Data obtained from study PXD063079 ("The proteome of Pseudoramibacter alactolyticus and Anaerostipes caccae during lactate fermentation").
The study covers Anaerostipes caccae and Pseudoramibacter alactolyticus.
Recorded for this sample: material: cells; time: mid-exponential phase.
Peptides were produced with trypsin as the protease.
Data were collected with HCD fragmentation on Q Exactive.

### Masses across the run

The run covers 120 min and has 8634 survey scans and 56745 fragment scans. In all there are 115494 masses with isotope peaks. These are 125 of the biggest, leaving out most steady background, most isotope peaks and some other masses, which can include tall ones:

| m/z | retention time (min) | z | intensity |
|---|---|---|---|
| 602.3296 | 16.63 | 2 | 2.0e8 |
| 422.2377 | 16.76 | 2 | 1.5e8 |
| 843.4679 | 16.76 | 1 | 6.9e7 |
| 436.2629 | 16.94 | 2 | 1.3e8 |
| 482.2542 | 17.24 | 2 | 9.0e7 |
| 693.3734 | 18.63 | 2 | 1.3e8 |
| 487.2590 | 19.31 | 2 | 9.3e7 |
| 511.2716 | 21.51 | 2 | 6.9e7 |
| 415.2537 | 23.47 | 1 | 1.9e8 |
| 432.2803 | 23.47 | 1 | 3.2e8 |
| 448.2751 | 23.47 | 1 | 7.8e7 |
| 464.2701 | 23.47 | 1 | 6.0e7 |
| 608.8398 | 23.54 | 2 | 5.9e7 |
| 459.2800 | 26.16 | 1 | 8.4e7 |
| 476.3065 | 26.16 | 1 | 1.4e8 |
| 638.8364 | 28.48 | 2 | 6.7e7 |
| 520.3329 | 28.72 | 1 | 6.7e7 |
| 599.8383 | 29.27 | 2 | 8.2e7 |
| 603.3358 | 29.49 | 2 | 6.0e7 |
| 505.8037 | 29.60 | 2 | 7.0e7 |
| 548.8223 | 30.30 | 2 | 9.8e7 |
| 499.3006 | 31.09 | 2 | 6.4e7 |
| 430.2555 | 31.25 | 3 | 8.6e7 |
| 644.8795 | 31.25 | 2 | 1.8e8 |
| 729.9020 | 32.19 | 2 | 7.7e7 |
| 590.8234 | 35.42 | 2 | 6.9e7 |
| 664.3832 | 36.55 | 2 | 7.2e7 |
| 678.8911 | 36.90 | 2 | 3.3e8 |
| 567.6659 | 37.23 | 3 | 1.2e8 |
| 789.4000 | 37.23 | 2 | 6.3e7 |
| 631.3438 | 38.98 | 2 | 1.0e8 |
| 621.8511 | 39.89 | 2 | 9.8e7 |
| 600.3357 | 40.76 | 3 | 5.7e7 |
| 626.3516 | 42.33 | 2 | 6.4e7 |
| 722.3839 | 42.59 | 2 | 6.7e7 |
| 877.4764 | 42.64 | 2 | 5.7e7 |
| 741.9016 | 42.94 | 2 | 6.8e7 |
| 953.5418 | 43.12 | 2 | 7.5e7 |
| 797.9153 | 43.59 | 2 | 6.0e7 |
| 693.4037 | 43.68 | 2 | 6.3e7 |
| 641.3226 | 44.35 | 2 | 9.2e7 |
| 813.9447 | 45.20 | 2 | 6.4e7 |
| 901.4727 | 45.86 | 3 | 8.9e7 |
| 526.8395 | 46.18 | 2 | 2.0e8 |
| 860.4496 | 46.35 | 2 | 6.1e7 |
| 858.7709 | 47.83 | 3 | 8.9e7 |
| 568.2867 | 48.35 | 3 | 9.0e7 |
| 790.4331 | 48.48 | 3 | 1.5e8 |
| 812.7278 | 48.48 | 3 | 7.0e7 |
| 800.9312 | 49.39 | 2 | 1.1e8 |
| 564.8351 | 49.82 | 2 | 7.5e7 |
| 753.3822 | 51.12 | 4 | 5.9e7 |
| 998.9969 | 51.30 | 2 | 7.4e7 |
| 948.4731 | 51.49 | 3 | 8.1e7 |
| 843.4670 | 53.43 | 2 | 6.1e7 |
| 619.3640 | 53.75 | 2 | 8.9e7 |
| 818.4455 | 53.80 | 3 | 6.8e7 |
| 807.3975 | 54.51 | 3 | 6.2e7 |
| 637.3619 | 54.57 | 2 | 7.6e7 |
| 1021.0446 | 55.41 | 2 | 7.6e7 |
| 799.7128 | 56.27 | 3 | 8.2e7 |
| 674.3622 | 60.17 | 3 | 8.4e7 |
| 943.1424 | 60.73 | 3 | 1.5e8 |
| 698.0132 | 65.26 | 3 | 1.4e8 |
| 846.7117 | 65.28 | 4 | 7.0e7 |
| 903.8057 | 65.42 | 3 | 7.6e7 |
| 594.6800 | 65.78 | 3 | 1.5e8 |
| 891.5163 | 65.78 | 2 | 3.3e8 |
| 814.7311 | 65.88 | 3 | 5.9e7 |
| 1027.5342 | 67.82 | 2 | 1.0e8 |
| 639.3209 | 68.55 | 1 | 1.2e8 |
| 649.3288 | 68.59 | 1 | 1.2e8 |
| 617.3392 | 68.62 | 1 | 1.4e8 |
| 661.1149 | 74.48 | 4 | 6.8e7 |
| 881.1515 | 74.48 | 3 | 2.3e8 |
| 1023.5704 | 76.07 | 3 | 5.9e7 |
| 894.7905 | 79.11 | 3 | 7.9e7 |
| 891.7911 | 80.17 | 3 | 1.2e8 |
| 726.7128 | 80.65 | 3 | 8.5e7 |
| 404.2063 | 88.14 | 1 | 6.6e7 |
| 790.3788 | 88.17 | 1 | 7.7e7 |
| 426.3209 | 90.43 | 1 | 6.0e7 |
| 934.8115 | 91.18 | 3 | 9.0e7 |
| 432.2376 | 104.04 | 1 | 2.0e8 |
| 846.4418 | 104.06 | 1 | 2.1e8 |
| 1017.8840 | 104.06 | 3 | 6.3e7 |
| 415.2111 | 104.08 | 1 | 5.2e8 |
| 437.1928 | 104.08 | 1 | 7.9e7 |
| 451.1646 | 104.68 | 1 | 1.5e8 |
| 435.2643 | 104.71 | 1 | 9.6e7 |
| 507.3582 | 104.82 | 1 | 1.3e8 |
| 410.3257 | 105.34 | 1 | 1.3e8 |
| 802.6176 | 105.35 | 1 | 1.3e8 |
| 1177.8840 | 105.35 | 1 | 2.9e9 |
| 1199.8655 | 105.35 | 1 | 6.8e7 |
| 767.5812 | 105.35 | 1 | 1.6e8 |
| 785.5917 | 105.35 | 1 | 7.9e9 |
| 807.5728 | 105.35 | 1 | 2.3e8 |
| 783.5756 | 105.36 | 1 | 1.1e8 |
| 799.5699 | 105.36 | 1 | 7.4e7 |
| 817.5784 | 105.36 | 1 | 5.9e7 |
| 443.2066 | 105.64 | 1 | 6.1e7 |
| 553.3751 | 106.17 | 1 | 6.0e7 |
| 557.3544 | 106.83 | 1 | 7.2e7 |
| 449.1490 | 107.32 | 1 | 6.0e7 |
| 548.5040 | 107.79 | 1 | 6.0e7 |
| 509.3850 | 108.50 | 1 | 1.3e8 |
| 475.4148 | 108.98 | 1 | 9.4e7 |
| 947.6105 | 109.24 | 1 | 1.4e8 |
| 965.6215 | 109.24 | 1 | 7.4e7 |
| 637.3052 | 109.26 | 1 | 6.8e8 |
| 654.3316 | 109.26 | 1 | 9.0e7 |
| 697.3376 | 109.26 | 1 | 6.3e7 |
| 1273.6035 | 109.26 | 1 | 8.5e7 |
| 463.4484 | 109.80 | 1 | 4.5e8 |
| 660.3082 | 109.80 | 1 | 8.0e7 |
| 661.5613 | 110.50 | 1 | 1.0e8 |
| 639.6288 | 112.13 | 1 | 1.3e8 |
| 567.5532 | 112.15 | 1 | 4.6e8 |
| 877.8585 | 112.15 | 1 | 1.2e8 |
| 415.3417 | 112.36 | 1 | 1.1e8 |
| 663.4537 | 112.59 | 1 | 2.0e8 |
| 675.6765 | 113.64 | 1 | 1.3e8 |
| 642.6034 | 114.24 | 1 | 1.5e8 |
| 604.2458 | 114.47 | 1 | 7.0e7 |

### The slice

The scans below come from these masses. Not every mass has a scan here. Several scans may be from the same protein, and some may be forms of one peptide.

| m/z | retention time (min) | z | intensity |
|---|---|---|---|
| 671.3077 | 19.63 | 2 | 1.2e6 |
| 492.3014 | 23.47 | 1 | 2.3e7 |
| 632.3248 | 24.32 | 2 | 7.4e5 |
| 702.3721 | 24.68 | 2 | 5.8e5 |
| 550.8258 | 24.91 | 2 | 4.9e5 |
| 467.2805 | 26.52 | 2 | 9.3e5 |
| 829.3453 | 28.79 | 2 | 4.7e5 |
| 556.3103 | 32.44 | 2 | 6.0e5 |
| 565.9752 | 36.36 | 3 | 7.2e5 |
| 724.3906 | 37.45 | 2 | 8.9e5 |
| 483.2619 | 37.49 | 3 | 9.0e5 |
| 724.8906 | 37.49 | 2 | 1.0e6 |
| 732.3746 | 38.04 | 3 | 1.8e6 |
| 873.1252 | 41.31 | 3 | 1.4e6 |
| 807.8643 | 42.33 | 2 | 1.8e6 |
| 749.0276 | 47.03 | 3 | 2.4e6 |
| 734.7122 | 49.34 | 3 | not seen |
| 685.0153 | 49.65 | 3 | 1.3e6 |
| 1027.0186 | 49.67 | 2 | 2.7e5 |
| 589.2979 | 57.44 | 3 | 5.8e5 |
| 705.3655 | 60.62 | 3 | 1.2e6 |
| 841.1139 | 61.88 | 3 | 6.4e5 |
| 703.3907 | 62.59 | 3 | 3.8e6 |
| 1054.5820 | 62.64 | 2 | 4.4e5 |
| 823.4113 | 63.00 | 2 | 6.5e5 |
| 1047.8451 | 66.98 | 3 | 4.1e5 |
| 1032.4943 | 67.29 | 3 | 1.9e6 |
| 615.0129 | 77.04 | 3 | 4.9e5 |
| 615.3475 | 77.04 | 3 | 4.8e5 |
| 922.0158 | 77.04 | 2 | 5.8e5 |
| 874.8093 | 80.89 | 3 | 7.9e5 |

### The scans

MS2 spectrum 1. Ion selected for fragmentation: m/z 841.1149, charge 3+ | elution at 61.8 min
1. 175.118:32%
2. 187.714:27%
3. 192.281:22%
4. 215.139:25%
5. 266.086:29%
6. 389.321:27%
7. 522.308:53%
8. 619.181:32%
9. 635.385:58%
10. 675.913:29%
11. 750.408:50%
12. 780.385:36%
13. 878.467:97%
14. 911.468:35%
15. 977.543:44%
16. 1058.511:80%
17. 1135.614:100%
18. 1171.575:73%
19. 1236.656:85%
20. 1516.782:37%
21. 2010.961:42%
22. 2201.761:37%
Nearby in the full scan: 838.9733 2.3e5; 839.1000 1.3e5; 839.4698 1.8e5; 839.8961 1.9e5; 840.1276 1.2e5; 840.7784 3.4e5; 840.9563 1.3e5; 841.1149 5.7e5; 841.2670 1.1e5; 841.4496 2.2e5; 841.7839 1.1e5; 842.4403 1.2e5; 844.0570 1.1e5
Call: VKIEDAGDTELITGTVQDIFTVR as its M+1 isotope
Est. probability: 90%
Source protein: DNA-directed RNA polymerase subunit beta' (rpoC, E6MHM8)
Ion assignments: 175.118 y1 | 215.139 int IT | 522.308 y4 | 635.385 y5 | 750.408 y6 | 878.467 y7 | 977.543 y8 | 1058.511 b10 | 1135.614 y10 | 1171.575 b11 | 1236.656 y11

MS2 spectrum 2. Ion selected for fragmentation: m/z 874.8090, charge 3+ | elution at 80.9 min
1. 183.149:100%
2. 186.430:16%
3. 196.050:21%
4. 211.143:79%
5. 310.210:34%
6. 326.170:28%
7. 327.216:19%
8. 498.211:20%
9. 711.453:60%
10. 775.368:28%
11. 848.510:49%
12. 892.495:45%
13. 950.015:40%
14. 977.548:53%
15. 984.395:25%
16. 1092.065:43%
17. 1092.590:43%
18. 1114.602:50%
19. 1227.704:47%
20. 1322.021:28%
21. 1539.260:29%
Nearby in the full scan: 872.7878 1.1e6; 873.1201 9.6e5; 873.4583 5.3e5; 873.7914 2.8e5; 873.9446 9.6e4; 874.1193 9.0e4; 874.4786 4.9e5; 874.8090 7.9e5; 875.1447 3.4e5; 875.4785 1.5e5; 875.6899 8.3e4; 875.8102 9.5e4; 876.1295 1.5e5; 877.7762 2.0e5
Call: LDPIVWDVLEDVIHEHPVLLNR as its M+1 isotope
Est. probability: 90%
Source protein: DNA-directed RNA polymerase subunit beta' (rpoC, E6MHM8)
Ion assignments: 310.210 int PIV | 326.170 b3 | 711.453 y6 | 848.510 y7 | 977.548 y8 | 1092.065 y18^2 | 1114.602 y9 | 1227.704 y10

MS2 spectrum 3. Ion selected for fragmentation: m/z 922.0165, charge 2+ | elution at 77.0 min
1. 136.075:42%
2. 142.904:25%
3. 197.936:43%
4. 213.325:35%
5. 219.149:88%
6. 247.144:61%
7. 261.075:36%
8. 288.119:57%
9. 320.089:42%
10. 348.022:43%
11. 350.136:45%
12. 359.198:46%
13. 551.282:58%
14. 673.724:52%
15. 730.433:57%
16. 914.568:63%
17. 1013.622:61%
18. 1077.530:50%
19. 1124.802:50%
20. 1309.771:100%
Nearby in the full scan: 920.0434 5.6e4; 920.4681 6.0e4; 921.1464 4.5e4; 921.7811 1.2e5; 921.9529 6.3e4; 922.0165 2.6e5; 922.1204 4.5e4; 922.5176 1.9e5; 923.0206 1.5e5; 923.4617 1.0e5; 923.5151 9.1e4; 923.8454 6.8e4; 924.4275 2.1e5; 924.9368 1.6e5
Call: VFADTPQAVLALILDEK
Est. probability: 90%
Source protein: Putative phosphoglycolate phosphatase, bacterial (HMP0721_0648, E6MF65)
Ion assignments: 219.149 a2 | 247.144 b2 | 288.119 int ADT | 730.433 y6 | 1013.622 y9 | 1309.771 y12

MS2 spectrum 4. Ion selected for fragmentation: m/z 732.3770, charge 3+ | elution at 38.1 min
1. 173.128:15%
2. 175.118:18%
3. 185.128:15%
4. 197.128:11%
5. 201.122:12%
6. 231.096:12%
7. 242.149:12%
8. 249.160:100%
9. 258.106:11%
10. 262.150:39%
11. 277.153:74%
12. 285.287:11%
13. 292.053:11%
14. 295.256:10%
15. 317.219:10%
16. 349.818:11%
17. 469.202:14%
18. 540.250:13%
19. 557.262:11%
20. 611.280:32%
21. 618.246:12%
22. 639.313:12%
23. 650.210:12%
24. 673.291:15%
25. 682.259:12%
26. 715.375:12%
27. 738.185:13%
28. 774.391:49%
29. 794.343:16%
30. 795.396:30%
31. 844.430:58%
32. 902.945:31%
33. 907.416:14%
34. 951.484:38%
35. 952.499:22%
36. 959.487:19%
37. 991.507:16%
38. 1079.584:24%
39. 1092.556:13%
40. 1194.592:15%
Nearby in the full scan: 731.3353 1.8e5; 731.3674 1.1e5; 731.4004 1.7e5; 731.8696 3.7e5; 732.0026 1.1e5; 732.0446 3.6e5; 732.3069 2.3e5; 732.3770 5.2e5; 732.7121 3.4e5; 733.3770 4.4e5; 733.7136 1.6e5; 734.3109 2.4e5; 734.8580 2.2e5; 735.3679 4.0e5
Call: YLLAADPANADKGVAIAYDSR as its M+1 isotope
Est. probability: 99%
Source protein: phosphoglucomutase (alpha-D-glucose-1,6-bisphosphate-dependent) (HMP0721_1750, E6MIB5)
Ion assignments: 175.118 y1 | 185.128 int LA | 249.160 a2 | 258.106 int AAD | 262.150 y2 | 277.153 b2 | 469.202 int PANAD | 540.250 y4 | 611.280 y5 | 774.391 y15^2 | 795.396 y7 | 902.945 y18^2 | 951.484 y9 | 959.487 y19^2 | 1079.584 y10 | 1194.592 y11

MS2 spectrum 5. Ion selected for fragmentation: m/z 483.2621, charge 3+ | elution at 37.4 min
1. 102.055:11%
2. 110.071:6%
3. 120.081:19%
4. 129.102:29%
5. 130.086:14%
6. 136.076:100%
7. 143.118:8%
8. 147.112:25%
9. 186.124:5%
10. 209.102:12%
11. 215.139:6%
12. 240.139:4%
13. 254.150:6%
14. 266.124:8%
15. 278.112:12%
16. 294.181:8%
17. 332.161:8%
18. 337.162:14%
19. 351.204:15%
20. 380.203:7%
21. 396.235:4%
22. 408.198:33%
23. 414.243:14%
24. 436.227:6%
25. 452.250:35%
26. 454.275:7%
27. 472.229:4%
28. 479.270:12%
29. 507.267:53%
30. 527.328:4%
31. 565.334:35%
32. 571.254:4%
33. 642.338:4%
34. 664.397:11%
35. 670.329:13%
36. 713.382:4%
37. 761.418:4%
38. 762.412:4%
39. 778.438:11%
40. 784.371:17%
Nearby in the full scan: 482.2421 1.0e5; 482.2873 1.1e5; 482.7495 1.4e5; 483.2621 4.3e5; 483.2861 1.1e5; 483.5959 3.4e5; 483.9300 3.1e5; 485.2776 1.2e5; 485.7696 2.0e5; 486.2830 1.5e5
Call: AHGAAVYNVLTGFK
Est. probability: 99%
Source protein: phosphoglucomutase (alpha-D-glucose-1,6-bisphosphate-dependent) (HMP0721_1750, E6MIB5)
Ion assignments: 110.071 imm. H | 120.081 imm. F | 129.102 y1-18 | 130.086 y1-17 | 136.076 imm. Y | 147.112 y1 | 209.102 b2 | 215.139 int LT | 266.124 b3 | 278.112 int YN | 294.181 y2 | 337.162 b4 | 351.204 y3 | 380.203 a5 | 408.198 b5 | 452.250 y4 | 479.270 a6 | 507.267 b6 | 565.334 y5 | 642.338 a7 | 664.397 y6 | 670.329 b7 | 761.418 y7-17 | 778.438 y7 | 784.371 b8

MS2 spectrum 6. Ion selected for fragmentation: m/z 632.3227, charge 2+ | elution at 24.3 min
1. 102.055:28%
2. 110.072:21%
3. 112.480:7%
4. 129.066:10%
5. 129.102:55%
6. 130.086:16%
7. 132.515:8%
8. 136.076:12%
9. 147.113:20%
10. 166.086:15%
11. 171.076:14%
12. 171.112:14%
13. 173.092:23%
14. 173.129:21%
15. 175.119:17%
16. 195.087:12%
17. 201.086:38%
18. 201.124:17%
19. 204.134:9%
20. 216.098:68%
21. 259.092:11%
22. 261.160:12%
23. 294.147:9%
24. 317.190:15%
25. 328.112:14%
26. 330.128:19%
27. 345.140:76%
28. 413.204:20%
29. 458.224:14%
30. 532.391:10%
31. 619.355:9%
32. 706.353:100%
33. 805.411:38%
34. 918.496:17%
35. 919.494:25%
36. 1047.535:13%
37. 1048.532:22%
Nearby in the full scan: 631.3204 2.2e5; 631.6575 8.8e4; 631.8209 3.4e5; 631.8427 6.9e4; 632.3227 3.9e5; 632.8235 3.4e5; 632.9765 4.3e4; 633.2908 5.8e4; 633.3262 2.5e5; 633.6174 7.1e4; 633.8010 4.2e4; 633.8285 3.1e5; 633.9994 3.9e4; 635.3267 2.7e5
Call: TNEIVPYEAAR as its M+1 isotope
Est. probability: 99%
Source protein: PPIC-type PPIASE domain protein (HMP0721_0640, E6MF57)
Ion assignments: 102.055 imm. E | 136.076 imm. Y | 173.092 int EA-28 | 175.119 y1 | 201.086 int EA | 216.098 b2 | 317.190 y3 | 328.112 b3-17 | 345.140 b3 | 458.224 b4 | 706.353 y6 | 805.411 y7 | 918.496 y8 | 919.494 y8 iso1 | 1047.535 y9 | 1048.532 y9 iso1

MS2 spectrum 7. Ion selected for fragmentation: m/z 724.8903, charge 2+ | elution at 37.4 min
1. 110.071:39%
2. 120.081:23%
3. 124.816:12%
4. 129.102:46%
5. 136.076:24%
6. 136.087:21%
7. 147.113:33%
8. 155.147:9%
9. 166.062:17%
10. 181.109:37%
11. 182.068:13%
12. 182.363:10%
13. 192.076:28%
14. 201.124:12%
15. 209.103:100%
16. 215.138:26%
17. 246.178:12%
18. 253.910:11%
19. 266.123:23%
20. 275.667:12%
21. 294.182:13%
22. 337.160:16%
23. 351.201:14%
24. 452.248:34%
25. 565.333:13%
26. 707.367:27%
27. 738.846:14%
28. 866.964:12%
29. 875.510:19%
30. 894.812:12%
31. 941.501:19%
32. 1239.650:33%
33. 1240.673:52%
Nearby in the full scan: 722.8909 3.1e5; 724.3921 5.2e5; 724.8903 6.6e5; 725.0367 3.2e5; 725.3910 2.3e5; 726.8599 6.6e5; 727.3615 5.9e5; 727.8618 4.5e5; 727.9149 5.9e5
Call: AHGAAVYNVLTGFK as its M+1 isotope
Est. probability: 99%
Source protein: phosphoglucomutase (alpha-D-glucose-1,6-bisphosphate-dependent) (HMP0721_1750, E6MIB5)
Ion assignments: 110.071 imm. H | 120.081 imm. F | 129.102 y1-18 | 136.076 imm. Y | 147.113 y1 | 181.109 a2 | 209.103 b2 | 215.138 int LT | 266.123 b3 | 294.182 y2 | 337.160 b4 | 351.201 y3 | 452.248 y4 | 565.333 y5 | 941.501 y8 | 1239.650 y12

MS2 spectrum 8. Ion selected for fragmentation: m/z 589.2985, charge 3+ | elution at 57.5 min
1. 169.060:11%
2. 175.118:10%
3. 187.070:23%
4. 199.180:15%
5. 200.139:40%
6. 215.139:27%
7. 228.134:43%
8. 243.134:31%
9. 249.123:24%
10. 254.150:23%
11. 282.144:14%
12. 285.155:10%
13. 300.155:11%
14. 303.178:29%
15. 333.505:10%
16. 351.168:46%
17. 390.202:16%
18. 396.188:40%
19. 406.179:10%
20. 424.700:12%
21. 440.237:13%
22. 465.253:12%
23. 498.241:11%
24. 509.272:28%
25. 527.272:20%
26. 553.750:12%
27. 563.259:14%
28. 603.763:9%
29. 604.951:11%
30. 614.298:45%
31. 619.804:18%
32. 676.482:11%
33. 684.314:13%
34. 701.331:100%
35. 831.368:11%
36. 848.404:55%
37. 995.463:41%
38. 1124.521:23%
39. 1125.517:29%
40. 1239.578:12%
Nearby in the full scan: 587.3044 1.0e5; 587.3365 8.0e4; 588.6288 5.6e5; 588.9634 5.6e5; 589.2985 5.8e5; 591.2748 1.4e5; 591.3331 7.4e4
Call: EGLNILEFFSSSHGAR as its M+2 isotope
Est. probability: 99%
Source protein: DNA-directed RNA polymerase subunit beta' (rpoC, E6MHM8)
Ion assignments: 169.060 b2-18 | 175.118 y1 | 187.070 b2 | 200.139 int LN-28 | 215.139 int LE-28 | 228.134 int LN | 243.134 int LE | 282.144 b3-18 | 285.155 int GLN | 300.155 b3 | 303.178 y3 | 351.168 y7^2 | 390.202 int LEF | 396.188 b4-18 | 424.700 y8^2 | 440.237 y4 | 498.241 y9^2 | 509.272 b5-18 | 527.272 y5 | 553.750 y10-18^2 | 614.298 y6 | 684.314 y7-17 | 701.331 y7 | 831.368 y8-17 | 848.404 y8 | 995.463 y9 | 1124.521 y10 | 1125.517 y10 iso1

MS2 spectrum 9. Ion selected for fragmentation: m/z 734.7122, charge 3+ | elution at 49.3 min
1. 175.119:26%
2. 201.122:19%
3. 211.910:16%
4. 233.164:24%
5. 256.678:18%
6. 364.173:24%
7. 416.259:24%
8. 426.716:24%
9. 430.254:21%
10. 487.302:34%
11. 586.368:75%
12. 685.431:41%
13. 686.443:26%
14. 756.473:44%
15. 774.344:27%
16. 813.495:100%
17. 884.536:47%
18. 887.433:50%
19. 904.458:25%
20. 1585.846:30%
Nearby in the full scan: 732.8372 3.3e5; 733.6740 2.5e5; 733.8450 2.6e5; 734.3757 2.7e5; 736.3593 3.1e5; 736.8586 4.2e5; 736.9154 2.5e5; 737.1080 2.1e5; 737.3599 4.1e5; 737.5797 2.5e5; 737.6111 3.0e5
Call: VYGPDGGQITEEAAGAVVAQIR as its M+1 isotope
Est. probability: 90%
Source protein: phosphoglucomutase (alpha-D-glucose-1,6-bisphosphate-dependent) (HMP0721_1750, E6MIB5)
Ion assignments: 175.119 y1 | 416.259 y3 | 487.302 y4 | 586.368 y5 | 685.431 y6 | 756.473 y7 | 774.344 b8 | 813.495 y8 | 884.536 y9 | 887.433 b9

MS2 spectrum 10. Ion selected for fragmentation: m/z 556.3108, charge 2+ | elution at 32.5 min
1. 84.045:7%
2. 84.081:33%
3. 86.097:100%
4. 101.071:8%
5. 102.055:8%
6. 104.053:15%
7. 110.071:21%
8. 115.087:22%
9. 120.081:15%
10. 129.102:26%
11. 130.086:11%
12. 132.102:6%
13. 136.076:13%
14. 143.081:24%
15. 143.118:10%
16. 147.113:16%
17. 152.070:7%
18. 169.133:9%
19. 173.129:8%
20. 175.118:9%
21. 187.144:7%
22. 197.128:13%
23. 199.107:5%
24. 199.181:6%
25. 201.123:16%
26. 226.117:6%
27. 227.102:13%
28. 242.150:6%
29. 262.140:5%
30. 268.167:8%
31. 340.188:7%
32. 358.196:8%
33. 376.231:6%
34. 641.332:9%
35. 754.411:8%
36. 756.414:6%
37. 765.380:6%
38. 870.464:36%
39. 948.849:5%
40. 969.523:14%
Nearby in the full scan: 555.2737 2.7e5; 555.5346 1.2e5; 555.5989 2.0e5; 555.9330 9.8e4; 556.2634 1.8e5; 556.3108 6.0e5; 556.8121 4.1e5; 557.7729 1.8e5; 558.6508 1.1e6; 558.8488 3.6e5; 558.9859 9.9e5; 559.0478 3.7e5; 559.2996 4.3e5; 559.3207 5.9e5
Call: AAVNERLPEL
Est. probability: 99%
Source protein: phosphoglucomutase (alpha-D-glucose-1,6-bisphosphate-dependent) (HMP0721_1750, E6MIB5)
Ion assignments: 84.045 imm. E-18 | 86.097 imm. L/I | 102.055 imm. E | 115.087 a2 | 132.102 y1 | 143.081 b2 | 199.107 int PE-28 | 227.102 int PE | 242.150 b3 | 340.188 y3-18 | 358.196 y3 | 641.332 b6 | 754.411 b7 | 756.414 y6 | 870.464 y7 | 969.523 y8

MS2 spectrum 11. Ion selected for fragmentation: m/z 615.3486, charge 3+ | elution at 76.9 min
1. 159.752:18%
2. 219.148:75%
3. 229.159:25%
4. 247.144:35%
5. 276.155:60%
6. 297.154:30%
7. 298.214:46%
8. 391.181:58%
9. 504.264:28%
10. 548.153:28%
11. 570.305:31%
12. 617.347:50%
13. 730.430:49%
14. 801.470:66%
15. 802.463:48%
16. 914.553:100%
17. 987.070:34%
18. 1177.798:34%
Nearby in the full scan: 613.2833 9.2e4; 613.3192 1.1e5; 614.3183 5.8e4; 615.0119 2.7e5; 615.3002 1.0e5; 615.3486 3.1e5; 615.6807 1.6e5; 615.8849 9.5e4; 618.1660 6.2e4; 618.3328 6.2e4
Call: VFADTPQAVLALILDEK as its M+1 isotope
Est. probability: 99%
Source protein: Putative phosphoglycolate phosphatase, bacterial (HMP0721_0648, E6MF65)
Ion assignments: 219.148 a2 | 247.144 b2 | 276.155 y2 | 297.154 int PQA | 298.214 int LAL | 391.181 y3 | 504.264 y4 | 617.347 y5 | 730.430 y6 | 801.470 y7 | 914.553 y8

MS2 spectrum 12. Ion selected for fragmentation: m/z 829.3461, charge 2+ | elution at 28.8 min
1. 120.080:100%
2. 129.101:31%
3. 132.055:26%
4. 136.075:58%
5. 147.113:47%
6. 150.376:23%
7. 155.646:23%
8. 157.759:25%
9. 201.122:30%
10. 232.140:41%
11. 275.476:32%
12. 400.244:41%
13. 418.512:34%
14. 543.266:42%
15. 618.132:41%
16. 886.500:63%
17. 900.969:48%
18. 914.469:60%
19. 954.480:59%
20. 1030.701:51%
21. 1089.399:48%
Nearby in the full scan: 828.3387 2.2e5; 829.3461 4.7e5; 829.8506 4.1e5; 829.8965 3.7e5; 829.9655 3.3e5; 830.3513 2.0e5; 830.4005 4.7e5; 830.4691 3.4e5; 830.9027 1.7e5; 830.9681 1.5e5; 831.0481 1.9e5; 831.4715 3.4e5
Call: none found

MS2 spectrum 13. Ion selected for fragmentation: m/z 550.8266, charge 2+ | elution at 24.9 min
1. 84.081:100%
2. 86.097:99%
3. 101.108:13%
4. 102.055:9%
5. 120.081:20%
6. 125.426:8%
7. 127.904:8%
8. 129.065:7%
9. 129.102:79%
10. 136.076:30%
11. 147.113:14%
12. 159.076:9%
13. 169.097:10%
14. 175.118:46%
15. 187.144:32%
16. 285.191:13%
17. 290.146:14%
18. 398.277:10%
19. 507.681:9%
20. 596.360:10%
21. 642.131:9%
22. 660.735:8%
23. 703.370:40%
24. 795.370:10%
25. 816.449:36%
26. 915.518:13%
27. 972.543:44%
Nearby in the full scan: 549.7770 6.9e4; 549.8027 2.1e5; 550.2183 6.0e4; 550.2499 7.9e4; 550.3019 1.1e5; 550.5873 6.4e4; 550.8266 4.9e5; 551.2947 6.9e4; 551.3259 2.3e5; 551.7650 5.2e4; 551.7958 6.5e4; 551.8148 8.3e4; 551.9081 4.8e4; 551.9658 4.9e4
Call: KGVLSNIVDR
Est. probability: 99%
Source protein: DNA-directed RNA polymerase subunit beta' (rpoC, E6MHM8)
Ion assignments: 84.081 imm. K-17 | 86.097 imm. L/I | 101.108 a1 | 169.097 b2-17 | 175.118 y1 | 285.191 b3 | 290.146 y2 | 398.277 b4 | 703.370 y6 | 816.449 y7 | 915.518 y8 | 972.543 y9

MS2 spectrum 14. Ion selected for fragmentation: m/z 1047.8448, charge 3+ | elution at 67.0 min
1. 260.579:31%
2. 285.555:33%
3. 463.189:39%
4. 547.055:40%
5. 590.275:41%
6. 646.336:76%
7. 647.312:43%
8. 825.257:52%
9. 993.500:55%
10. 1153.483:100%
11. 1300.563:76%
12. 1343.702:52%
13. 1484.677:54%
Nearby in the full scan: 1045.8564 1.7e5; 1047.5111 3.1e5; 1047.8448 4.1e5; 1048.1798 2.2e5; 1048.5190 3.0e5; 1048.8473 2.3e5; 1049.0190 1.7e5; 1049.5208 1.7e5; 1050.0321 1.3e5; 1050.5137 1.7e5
Call: WFGAAIPITGIAGDQSAALFGQAC(+57.02)FDEGAAK as its M+1 isotope
Est. probability: 60%
Source protein: glycerol kinase (glpK, E6MG55), if the peptide is right
Ion assignments: 590.275 y6 | 646.336 b6 | 1153.483 y11 | 1300.563 y12 | 1484.677 y14

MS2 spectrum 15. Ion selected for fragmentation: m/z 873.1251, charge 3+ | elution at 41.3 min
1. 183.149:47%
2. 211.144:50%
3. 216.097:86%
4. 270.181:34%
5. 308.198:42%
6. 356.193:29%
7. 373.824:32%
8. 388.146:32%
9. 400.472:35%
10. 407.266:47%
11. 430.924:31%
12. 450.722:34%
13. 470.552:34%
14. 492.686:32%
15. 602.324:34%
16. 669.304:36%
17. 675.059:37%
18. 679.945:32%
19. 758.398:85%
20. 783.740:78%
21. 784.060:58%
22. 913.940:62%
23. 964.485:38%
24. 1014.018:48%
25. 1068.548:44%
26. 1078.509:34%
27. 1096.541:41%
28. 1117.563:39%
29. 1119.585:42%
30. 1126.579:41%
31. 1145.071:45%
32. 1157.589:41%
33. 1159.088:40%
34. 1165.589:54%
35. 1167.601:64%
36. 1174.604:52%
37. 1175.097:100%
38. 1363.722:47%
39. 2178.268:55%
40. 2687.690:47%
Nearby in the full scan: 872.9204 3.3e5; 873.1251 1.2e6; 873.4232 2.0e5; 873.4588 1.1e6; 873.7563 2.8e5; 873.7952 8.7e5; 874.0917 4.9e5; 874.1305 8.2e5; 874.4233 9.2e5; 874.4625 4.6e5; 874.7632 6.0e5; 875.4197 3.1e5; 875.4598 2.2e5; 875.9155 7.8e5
Call: unidentified

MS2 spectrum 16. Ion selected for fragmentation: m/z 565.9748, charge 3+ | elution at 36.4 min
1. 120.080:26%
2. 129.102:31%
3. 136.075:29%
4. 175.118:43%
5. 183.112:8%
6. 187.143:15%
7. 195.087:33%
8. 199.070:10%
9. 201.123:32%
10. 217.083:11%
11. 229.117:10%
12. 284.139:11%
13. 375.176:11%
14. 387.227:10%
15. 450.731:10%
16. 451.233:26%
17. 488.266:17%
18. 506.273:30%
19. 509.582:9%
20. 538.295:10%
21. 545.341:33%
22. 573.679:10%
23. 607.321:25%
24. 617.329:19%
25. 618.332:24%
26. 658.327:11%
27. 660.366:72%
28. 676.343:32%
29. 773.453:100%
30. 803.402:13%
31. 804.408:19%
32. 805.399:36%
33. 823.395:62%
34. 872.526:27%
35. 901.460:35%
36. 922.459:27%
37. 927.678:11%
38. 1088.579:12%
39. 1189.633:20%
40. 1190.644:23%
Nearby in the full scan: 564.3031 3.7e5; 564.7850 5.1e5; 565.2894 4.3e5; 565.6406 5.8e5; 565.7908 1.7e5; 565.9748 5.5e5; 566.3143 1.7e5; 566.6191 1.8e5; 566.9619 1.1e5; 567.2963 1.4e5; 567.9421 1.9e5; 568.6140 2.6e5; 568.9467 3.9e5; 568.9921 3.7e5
Call: HGPTITSEVLDEIKR as its M+1 isotope
Est. probability: 99%
Source protein: DNA-directed RNA polymerase subunit beta' (rpoC, E6MHM8)
Ion assignments: 175.118 y1 | 195.087 b2 | 199.070 int SE-18 | 201.123 int EV-28 | 217.083 int SE | 229.117 int EV | 375.176 b4-18 | 387.227 y6^2 | 488.266 b5-18 | 506.273 b5 | 545.341 y4 | 607.321 b6 | 660.366 y5 | 676.343 b7-18 | 773.453 y6 | 823.395 b8 | 872.526 y7 | 922.459 b9 | 1088.579 y9 | 1189.633 y10 | 1190.644 y10 iso1

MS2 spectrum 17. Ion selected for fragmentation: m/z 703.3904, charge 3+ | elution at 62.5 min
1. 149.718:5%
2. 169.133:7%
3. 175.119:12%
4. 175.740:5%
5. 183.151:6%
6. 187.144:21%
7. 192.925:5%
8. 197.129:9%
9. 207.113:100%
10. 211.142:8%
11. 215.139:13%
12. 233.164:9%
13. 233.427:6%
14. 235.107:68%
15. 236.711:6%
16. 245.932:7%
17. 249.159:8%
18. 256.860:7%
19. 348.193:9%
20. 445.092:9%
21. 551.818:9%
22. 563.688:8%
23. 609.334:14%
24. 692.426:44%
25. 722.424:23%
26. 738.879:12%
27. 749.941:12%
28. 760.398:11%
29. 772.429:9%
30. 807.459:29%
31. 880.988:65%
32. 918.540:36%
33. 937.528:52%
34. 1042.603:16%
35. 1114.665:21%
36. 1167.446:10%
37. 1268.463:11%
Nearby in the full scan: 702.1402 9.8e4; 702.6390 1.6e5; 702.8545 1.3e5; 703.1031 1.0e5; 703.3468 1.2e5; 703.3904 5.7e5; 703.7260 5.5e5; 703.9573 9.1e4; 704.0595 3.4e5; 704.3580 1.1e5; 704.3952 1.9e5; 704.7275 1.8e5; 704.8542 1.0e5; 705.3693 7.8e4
Call: AYLFDDLRPVPVLSFTVR
Est. probability: 99%
Source protein: phosphoglucomutase (alpha-D-glucose-1,6-bisphosphate-dependent) (HMP0721_1750, E6MIB5)
Ion assignments: 169.133 int PV-28 | 175.119 y1 | 197.129 int PV | 207.113 a2 | 235.107 b2 | 348.193 b3 | 609.334 y5 | 692.426 y12^2 | 722.424 y6 | 749.941 y13^2 | 807.459 y14^2 | 880.988 y15^2 | 918.540 y8 | 937.528 y16^2 | 1114.665 y10

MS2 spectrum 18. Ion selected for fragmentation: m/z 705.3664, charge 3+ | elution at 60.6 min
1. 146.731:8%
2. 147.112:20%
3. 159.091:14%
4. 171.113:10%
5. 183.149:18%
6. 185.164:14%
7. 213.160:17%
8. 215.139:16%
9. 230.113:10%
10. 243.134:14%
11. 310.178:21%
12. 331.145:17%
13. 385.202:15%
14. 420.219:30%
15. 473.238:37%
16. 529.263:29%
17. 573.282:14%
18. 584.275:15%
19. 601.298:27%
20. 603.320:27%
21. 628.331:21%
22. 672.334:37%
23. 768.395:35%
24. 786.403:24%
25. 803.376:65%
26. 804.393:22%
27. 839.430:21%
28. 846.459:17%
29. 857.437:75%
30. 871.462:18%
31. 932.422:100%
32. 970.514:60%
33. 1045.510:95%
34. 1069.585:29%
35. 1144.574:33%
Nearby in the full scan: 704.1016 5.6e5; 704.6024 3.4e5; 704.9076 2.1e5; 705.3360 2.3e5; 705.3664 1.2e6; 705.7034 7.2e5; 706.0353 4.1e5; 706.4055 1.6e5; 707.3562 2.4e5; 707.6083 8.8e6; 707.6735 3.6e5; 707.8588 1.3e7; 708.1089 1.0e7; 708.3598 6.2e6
Call: DKDAVVASALVIEMAQYYK
Est. probability: 99%
Source protein: phosphoglucomutase (alpha-D-glucose-1,6-bisphosphate-dependent) (HMP0721_1750, E6MIB5)
Ion assignments: 147.112 y1 | 171.113 int AV | 185.164 int LV-28 | 213.160 int LV | 215.139 int IE-28 | 230.113 int ASA | 243.134 int IE | 310.178 y2 | 331.145 int MAQ | 420.219 b9-18^2 | 473.238 y3 | 529.263 b5 | 584.275 y4-17 | 601.298 y4 | 628.331 b6 | 672.334 y5 | 768.395 b8-18 | 786.403 b8 | 803.376 y6 | 839.430 b9-18 | 857.437 b9 | 932.422 y7 | 970.514 b10 | 1045.510 y8 | 1069.585 b11 | 1144.574 y9

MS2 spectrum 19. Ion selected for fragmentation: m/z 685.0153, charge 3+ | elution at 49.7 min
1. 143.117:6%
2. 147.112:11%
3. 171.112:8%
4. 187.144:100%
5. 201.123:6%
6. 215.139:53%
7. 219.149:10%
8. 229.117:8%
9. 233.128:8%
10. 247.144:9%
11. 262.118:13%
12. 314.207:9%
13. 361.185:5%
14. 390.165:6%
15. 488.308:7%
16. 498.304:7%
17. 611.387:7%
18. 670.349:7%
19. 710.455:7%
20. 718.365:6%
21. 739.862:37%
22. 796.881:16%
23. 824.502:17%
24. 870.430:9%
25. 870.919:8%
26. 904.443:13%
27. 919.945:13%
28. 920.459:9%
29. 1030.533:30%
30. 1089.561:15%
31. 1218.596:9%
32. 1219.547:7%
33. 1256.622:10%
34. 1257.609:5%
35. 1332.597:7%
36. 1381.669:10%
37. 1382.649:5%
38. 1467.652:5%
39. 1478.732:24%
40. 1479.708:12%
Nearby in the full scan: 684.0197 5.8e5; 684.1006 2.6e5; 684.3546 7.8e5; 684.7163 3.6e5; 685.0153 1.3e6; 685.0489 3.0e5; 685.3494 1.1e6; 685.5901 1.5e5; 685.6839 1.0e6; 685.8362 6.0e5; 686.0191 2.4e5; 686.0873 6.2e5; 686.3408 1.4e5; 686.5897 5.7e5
Call: TLVFNPYEGKWDDDLLK
Est. probability: 99%
Source protein: glycerol kinase (glpK, E6MG55)
Ion assignments: 147.112 y1 | 187.144 y3^2 | 201.123 int DL-28 | 215.139 b2 | 219.149 int VF-28 | 229.117 int DL | 247.144 int VF | 262.118 int FN | 314.207 b3 | 361.185 int VFN | 390.165 int PYE | 488.308 y4 | 718.365 y6 | 739.862 y12^2 | 796.881 y13^2 | 870.430 y14^2 | 904.443 y7 | 919.945 y15^2 | 1089.561 y9 | 1218.596 y10 | 1381.669 y11 | 1478.732 y12

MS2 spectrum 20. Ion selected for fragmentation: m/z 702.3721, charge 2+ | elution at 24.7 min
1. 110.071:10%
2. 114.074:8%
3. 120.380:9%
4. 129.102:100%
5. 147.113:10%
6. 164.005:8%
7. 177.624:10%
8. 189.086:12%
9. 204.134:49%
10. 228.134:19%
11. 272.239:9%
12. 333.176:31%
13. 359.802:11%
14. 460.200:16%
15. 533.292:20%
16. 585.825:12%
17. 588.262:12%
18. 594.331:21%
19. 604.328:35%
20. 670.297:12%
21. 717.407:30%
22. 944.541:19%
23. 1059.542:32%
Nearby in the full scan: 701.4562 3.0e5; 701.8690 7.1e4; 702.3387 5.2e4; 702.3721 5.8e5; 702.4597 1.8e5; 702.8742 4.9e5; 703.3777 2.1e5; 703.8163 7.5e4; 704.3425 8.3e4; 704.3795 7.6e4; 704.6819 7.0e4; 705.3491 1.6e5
Call: SEKDQVLATVEGK
Est. probability: 99%
Source protein: PPIC-type PPIASE domain protein (HMP0721_0640, E6MF57)
Ion assignments: 129.102 y1-18 | 147.113 y1 | 189.086 a2 | 204.134 y2 | 228.134 int QV | 333.176 y3 | 460.200 b4 | 533.292 y5 | 585.825 y11-17^2 | 588.262 b5 | 594.331 y11^2 | 604.328 y6 | 670.297 b6-17 | 717.407 y7 | 944.541 y9

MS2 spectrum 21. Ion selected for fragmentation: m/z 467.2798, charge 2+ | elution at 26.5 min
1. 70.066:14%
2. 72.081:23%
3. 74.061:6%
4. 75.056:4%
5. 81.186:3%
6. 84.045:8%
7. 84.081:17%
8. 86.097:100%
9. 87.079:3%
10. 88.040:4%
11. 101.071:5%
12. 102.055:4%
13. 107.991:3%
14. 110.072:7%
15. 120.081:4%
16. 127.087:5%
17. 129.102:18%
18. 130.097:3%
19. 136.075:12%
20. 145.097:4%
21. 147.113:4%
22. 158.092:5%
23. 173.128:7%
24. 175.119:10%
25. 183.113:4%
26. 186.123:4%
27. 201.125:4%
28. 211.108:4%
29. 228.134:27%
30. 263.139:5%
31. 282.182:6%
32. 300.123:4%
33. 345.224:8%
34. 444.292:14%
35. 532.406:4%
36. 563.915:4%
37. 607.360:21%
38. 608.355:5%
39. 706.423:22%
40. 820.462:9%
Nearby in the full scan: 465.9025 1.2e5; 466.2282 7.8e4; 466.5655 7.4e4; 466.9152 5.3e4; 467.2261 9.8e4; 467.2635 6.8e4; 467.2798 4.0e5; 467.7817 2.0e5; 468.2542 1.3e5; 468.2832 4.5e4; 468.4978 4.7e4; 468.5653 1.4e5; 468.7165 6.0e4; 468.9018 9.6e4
Call: INVYVVAR
Est. probability: 99%
Source protein: phosphoglucomutase (alpha-D-glucose-1,6-bisphosphate-dependent) (HMP0721_1750, E6MIB5)
Ion assignments: 72.081 imm. V | 86.097 imm. L/I | 136.075 imm. Y | 158.092 y1-17 | 175.119 y1 | 211.108 b2-17 | 228.134 b2 | 263.139 int VY | 345.224 y3 | 444.292 y4 | 607.360 y5 | 706.423 y6 | 820.462 y7

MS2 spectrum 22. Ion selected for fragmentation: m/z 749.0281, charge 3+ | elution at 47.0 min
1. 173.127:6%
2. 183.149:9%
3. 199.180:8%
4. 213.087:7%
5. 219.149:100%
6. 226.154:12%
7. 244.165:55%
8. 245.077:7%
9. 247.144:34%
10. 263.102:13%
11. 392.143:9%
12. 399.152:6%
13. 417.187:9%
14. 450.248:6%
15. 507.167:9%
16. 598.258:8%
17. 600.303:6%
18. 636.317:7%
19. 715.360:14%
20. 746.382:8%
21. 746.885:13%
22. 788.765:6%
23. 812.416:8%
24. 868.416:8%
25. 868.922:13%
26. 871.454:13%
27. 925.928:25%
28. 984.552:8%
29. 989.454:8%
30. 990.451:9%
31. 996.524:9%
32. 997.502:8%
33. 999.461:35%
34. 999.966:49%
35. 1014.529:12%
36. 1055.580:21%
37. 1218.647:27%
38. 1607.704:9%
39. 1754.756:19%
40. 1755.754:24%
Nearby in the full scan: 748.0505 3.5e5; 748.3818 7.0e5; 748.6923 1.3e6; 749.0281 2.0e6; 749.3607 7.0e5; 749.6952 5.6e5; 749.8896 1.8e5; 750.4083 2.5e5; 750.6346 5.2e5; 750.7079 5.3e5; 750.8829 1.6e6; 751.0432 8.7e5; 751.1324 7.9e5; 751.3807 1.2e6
Call: FVFDEDSWYAIRPSGTEPK as its M+1 isotope
Est. probability: 99%
Source protein: phosphoglucomutase (alpha-D-glucose-1,6-bisphosphate-dependent) (HMP0721_1750, E6MIB5)
Ion assignments: 219.149 a2 | 226.154 y2-18 | 244.165 y2 | 245.077 int DE | 247.144 b2 | 263.102 int FD | 392.143 int FDE | 507.167 int FDED | 600.303 y6-18 | 715.360 y7 | 746.382 y13^2 | 746.885 y13^2 iso1 | 868.416 y15^2 | 868.922 y15^2 iso1 | 871.454 y8 | 925.928 y16^2 | 984.552 y9 | 990.451 y17-18^2 | 999.461 y17^2 | 999.966 y17^2 iso1 | 1055.580 y10 | 1218.647 y11

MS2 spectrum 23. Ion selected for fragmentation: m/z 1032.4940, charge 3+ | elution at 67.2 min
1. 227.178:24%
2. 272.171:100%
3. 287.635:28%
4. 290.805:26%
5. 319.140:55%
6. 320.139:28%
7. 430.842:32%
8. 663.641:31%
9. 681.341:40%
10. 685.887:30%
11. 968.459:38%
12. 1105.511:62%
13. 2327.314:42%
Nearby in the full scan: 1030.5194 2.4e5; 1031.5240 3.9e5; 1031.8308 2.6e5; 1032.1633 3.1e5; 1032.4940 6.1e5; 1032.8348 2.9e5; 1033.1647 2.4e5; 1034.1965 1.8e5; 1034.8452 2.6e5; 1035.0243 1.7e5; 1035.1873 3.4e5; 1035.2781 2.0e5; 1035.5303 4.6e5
Call: FGNIDAWLLWNLTC(+57.02)GQVHATDYSNAAR as its M+2 isotope
Est. probability: 55%
Source protein: glycerol kinase (glpK, E6MG55), if the peptide is right
Ion assignments: 319.140 b3 | 681.341 y6 | 968.459 y9 | 1105.511 y10

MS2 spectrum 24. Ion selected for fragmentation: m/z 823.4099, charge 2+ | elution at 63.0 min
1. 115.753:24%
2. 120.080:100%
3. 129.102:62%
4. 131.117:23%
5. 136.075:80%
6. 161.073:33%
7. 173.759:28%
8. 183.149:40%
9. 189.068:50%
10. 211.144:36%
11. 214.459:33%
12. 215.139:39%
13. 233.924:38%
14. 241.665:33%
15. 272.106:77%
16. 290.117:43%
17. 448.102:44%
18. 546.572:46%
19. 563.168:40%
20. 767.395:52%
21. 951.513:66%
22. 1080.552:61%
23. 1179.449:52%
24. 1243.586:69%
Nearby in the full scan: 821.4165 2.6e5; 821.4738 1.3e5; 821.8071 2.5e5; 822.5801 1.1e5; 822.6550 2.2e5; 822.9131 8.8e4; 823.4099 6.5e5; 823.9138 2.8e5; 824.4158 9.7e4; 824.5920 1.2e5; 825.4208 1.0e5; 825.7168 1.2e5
Call: GMTLYEALQSLYEK
Est. probability: 90%
Source protein: phosphoglucomutase (alpha-D-glucose-1,6-bisphosphate-dependent) (HMP0721_1750, E6MIB5)
Ion assignments: 129.102 y1-18 | 136.075 imm. Y | 161.073 a2 | 189.068 b2 | 272.106 b3-18 | 290.117 b3 | 767.395 y6 | 951.513 y8 | 1080.552 y9

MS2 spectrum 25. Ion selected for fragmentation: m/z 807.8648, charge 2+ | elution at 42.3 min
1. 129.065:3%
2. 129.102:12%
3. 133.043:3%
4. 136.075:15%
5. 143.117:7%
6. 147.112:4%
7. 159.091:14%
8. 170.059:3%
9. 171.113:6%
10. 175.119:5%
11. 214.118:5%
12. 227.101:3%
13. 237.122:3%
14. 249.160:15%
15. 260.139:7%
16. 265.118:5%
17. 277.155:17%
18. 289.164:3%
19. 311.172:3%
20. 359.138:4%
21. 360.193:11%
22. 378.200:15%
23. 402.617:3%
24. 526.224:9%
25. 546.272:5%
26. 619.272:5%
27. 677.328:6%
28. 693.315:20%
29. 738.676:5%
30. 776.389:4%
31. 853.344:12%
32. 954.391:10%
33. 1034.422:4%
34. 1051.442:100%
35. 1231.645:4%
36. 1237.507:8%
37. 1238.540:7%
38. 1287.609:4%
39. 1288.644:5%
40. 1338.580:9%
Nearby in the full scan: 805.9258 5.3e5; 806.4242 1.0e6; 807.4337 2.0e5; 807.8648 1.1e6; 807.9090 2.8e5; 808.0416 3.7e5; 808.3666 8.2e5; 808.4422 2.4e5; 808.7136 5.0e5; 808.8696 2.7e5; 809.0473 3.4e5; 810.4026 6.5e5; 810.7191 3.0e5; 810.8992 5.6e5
Call: LYTWPTC(+57.02)PFC(+57.02)NR
Est. probability: 99%
Source protein: Glutaredoxin (HMP0721_0858, E6MFU7)
Ion assignments: 133.043 imm. C(cam) | 136.075 imm. Y | 159.091 imm. W | 175.119 y1 | 237.122 int YT-28 | 249.160 a2 | 265.118 int YT | 277.155 b2 | 289.164 y2 | 359.138 int PTC(+57.02) | 360.193 b3-18 | 378.200 b3 | 526.224 y8^2 | 546.272 b4-18 | 619.272 y9^2 | 693.315 y5 | 853.344 y6 | 954.391 y7 | 1034.422 y8-17 | 1051.442 y8 | 1237.507 y9 | 1338.580 y10

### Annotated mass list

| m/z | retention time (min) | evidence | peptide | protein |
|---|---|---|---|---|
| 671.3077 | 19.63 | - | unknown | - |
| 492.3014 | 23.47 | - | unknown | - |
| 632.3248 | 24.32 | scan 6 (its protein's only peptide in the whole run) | TNEIVPYEAAR as its M+1 isotope | PPIC-type PPIASE domain protein (E6MF57) (rests on one peptide) |
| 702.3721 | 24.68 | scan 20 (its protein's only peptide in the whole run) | SEKDQVLATVEGK | PPIC-type PPIASE domain protein (E6MF57) (rests on one peptide) |
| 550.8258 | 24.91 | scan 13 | KGVLSNIVDR | rpoC |
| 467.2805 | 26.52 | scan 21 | INVYVVAR | phosphoglucomutase (alpha-D-glucose-1,6-bisphosphate-dependent) (E6MIB5) |
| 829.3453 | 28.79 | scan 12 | unknown | - |
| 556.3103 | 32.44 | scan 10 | AAVNERLPEL | phosphoglucomutase (alpha-D-glucose-1,6-bisphosphate-dependent) (E6MIB5) |
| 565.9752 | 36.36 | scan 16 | HGPTITSEVLDEIKR as its M+1 isotope | rpoC |
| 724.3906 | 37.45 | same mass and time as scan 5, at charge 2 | AHGAAVYNVLTGFK | phosphoglucomutase (alpha-D-glucose-1,6-bisphosphate-dependent) (E6MIB5) |
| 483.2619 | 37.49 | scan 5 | AHGAAVYNVLTGFK | phosphoglucomutase (alpha-D-glucose-1,6-bisphosphate-dependent) (E6MIB5) |
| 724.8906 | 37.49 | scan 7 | AHGAAVYNVLTGFK as its M+1 isotope | phosphoglucomutase (alpha-D-glucose-1,6-bisphosphate-dependent) (E6MIB5) |
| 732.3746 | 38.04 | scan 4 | YLLAADPANADKGVAIAYDSR as its M+1 isotope | phosphoglucomutase (alpha-D-glucose-1,6-bisphosphate-dependent) (E6MIB5) |
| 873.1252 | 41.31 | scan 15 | unknown | - |
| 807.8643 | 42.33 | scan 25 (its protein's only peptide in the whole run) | LYTWPTC(+57.02)PFC(+57.02)NR | Glutaredoxin (E6MFU7) (rests on one peptide) |
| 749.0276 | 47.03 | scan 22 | FVFDEDSWYAIRPSGTEPK as its M+1 isotope | phosphoglucomutase (alpha-D-glucose-1,6-bisphosphate-dependent) (E6MIB5) |
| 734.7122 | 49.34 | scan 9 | VYGPDGGQITEEAAGAVVAQIR as its M+1 isotope | phosphoglucomutase (alpha-D-glucose-1,6-bisphosphate-dependent) (E6MIB5) |
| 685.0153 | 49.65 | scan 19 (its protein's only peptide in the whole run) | TLVFNPYEGKWDDDLLK | glpK (rests on one peptide) |
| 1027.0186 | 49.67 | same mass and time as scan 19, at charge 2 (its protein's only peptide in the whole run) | TLVFNPYEGKWDDDLLK | glpK (rests on one peptide) |
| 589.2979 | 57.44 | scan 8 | EGLNILEFFSSSHGAR as its M+2 isotope | rpoC |
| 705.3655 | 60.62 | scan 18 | DKDAVVASALVIEMAQYYK | phosphoglucomutase (alpha-D-glucose-1,6-bisphosphate-dependent) (E6MIB5) |
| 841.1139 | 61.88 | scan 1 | VKIEDAGDTELITGTVQDIFTVR as its M+1 isotope | rpoC |
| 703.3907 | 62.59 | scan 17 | AYLFDDLRPVPVLSFTVR | phosphoglucomutase (alpha-D-glucose-1,6-bisphosphate-dependent) (E6MIB5) |
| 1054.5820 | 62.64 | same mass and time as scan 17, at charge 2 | AYLFDDLRPVPVLSFTVR | phosphoglucomutase (alpha-D-glucose-1,6-bisphosphate-dependent) (E6MIB5) |
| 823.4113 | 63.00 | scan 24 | GMTLYEALQSLYEK | phosphoglucomutase (alpha-D-glucose-1,6-bisphosphate-dependent) (E6MIB5) |
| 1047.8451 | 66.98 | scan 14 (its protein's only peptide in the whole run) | WFGAAIPITGIAGDQSAALFGQAC(+57.02)FDEGAAK as its M+1 isotope (uncertain) | glpK, if the peptide is right (rests on one peptide) |
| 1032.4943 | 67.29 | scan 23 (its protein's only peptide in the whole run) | FGNIDAWLLWNLTC(+57.02)GQVHATDYSNAAR as its M+2 isotope (uncertain) | glpK, if the peptide is right (rests on one peptide) |
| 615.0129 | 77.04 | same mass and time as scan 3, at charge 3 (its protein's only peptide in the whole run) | VFADTPQAVLALILDEK | Putative phosphoglycolate phosphatase, bacterial (E6MF65) (rests on one peptide) |
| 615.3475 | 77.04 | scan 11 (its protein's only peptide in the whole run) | VFADTPQAVLALILDEK as its M+1 isotope | Putative phosphoglycolate phosphatase, bacterial (E6MF65) (rests on one peptide) |
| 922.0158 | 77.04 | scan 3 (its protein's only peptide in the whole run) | VFADTPQAVLALILDEK | Putative phosphoglycolate phosphatase, bacterial (E6MF65) (rests on one peptide) |
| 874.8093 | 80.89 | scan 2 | LDPIVWDVLEDVIHEHPVLLNR as its M+1 isotope | rpoC |

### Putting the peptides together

- Scans 1, 2, 8, 13 and 16: 5 peptides of DNA-directed RNA polymerase subunit beta' (rpoC, E6MHM8). These scans cover residues 395-416, 614-623, 628-642, 766-781 and 1074-1096 of its 1284 residues.
- Scans 4, 5, 7, 9, 10, 17, 18, 21, 22 and 24: 9 peptides of phosphoglucomutase (alpha-D-glucose-1,6-bisphosphate-dependent) (HMP0721_1750, E6MIB5). These scans cover residues 59-66, 74-94, 115-132, 156-177, 356-369, 404-422, 425-438, 512-530 and 554-563 of its 563 residues.
- Scans 6 and 20: 2 peptides of PPIC-type PPIASE domain protein (HMP0721_0640, E6MF57). These scans cover residues 13-25 and 221-231 of its 266 residues.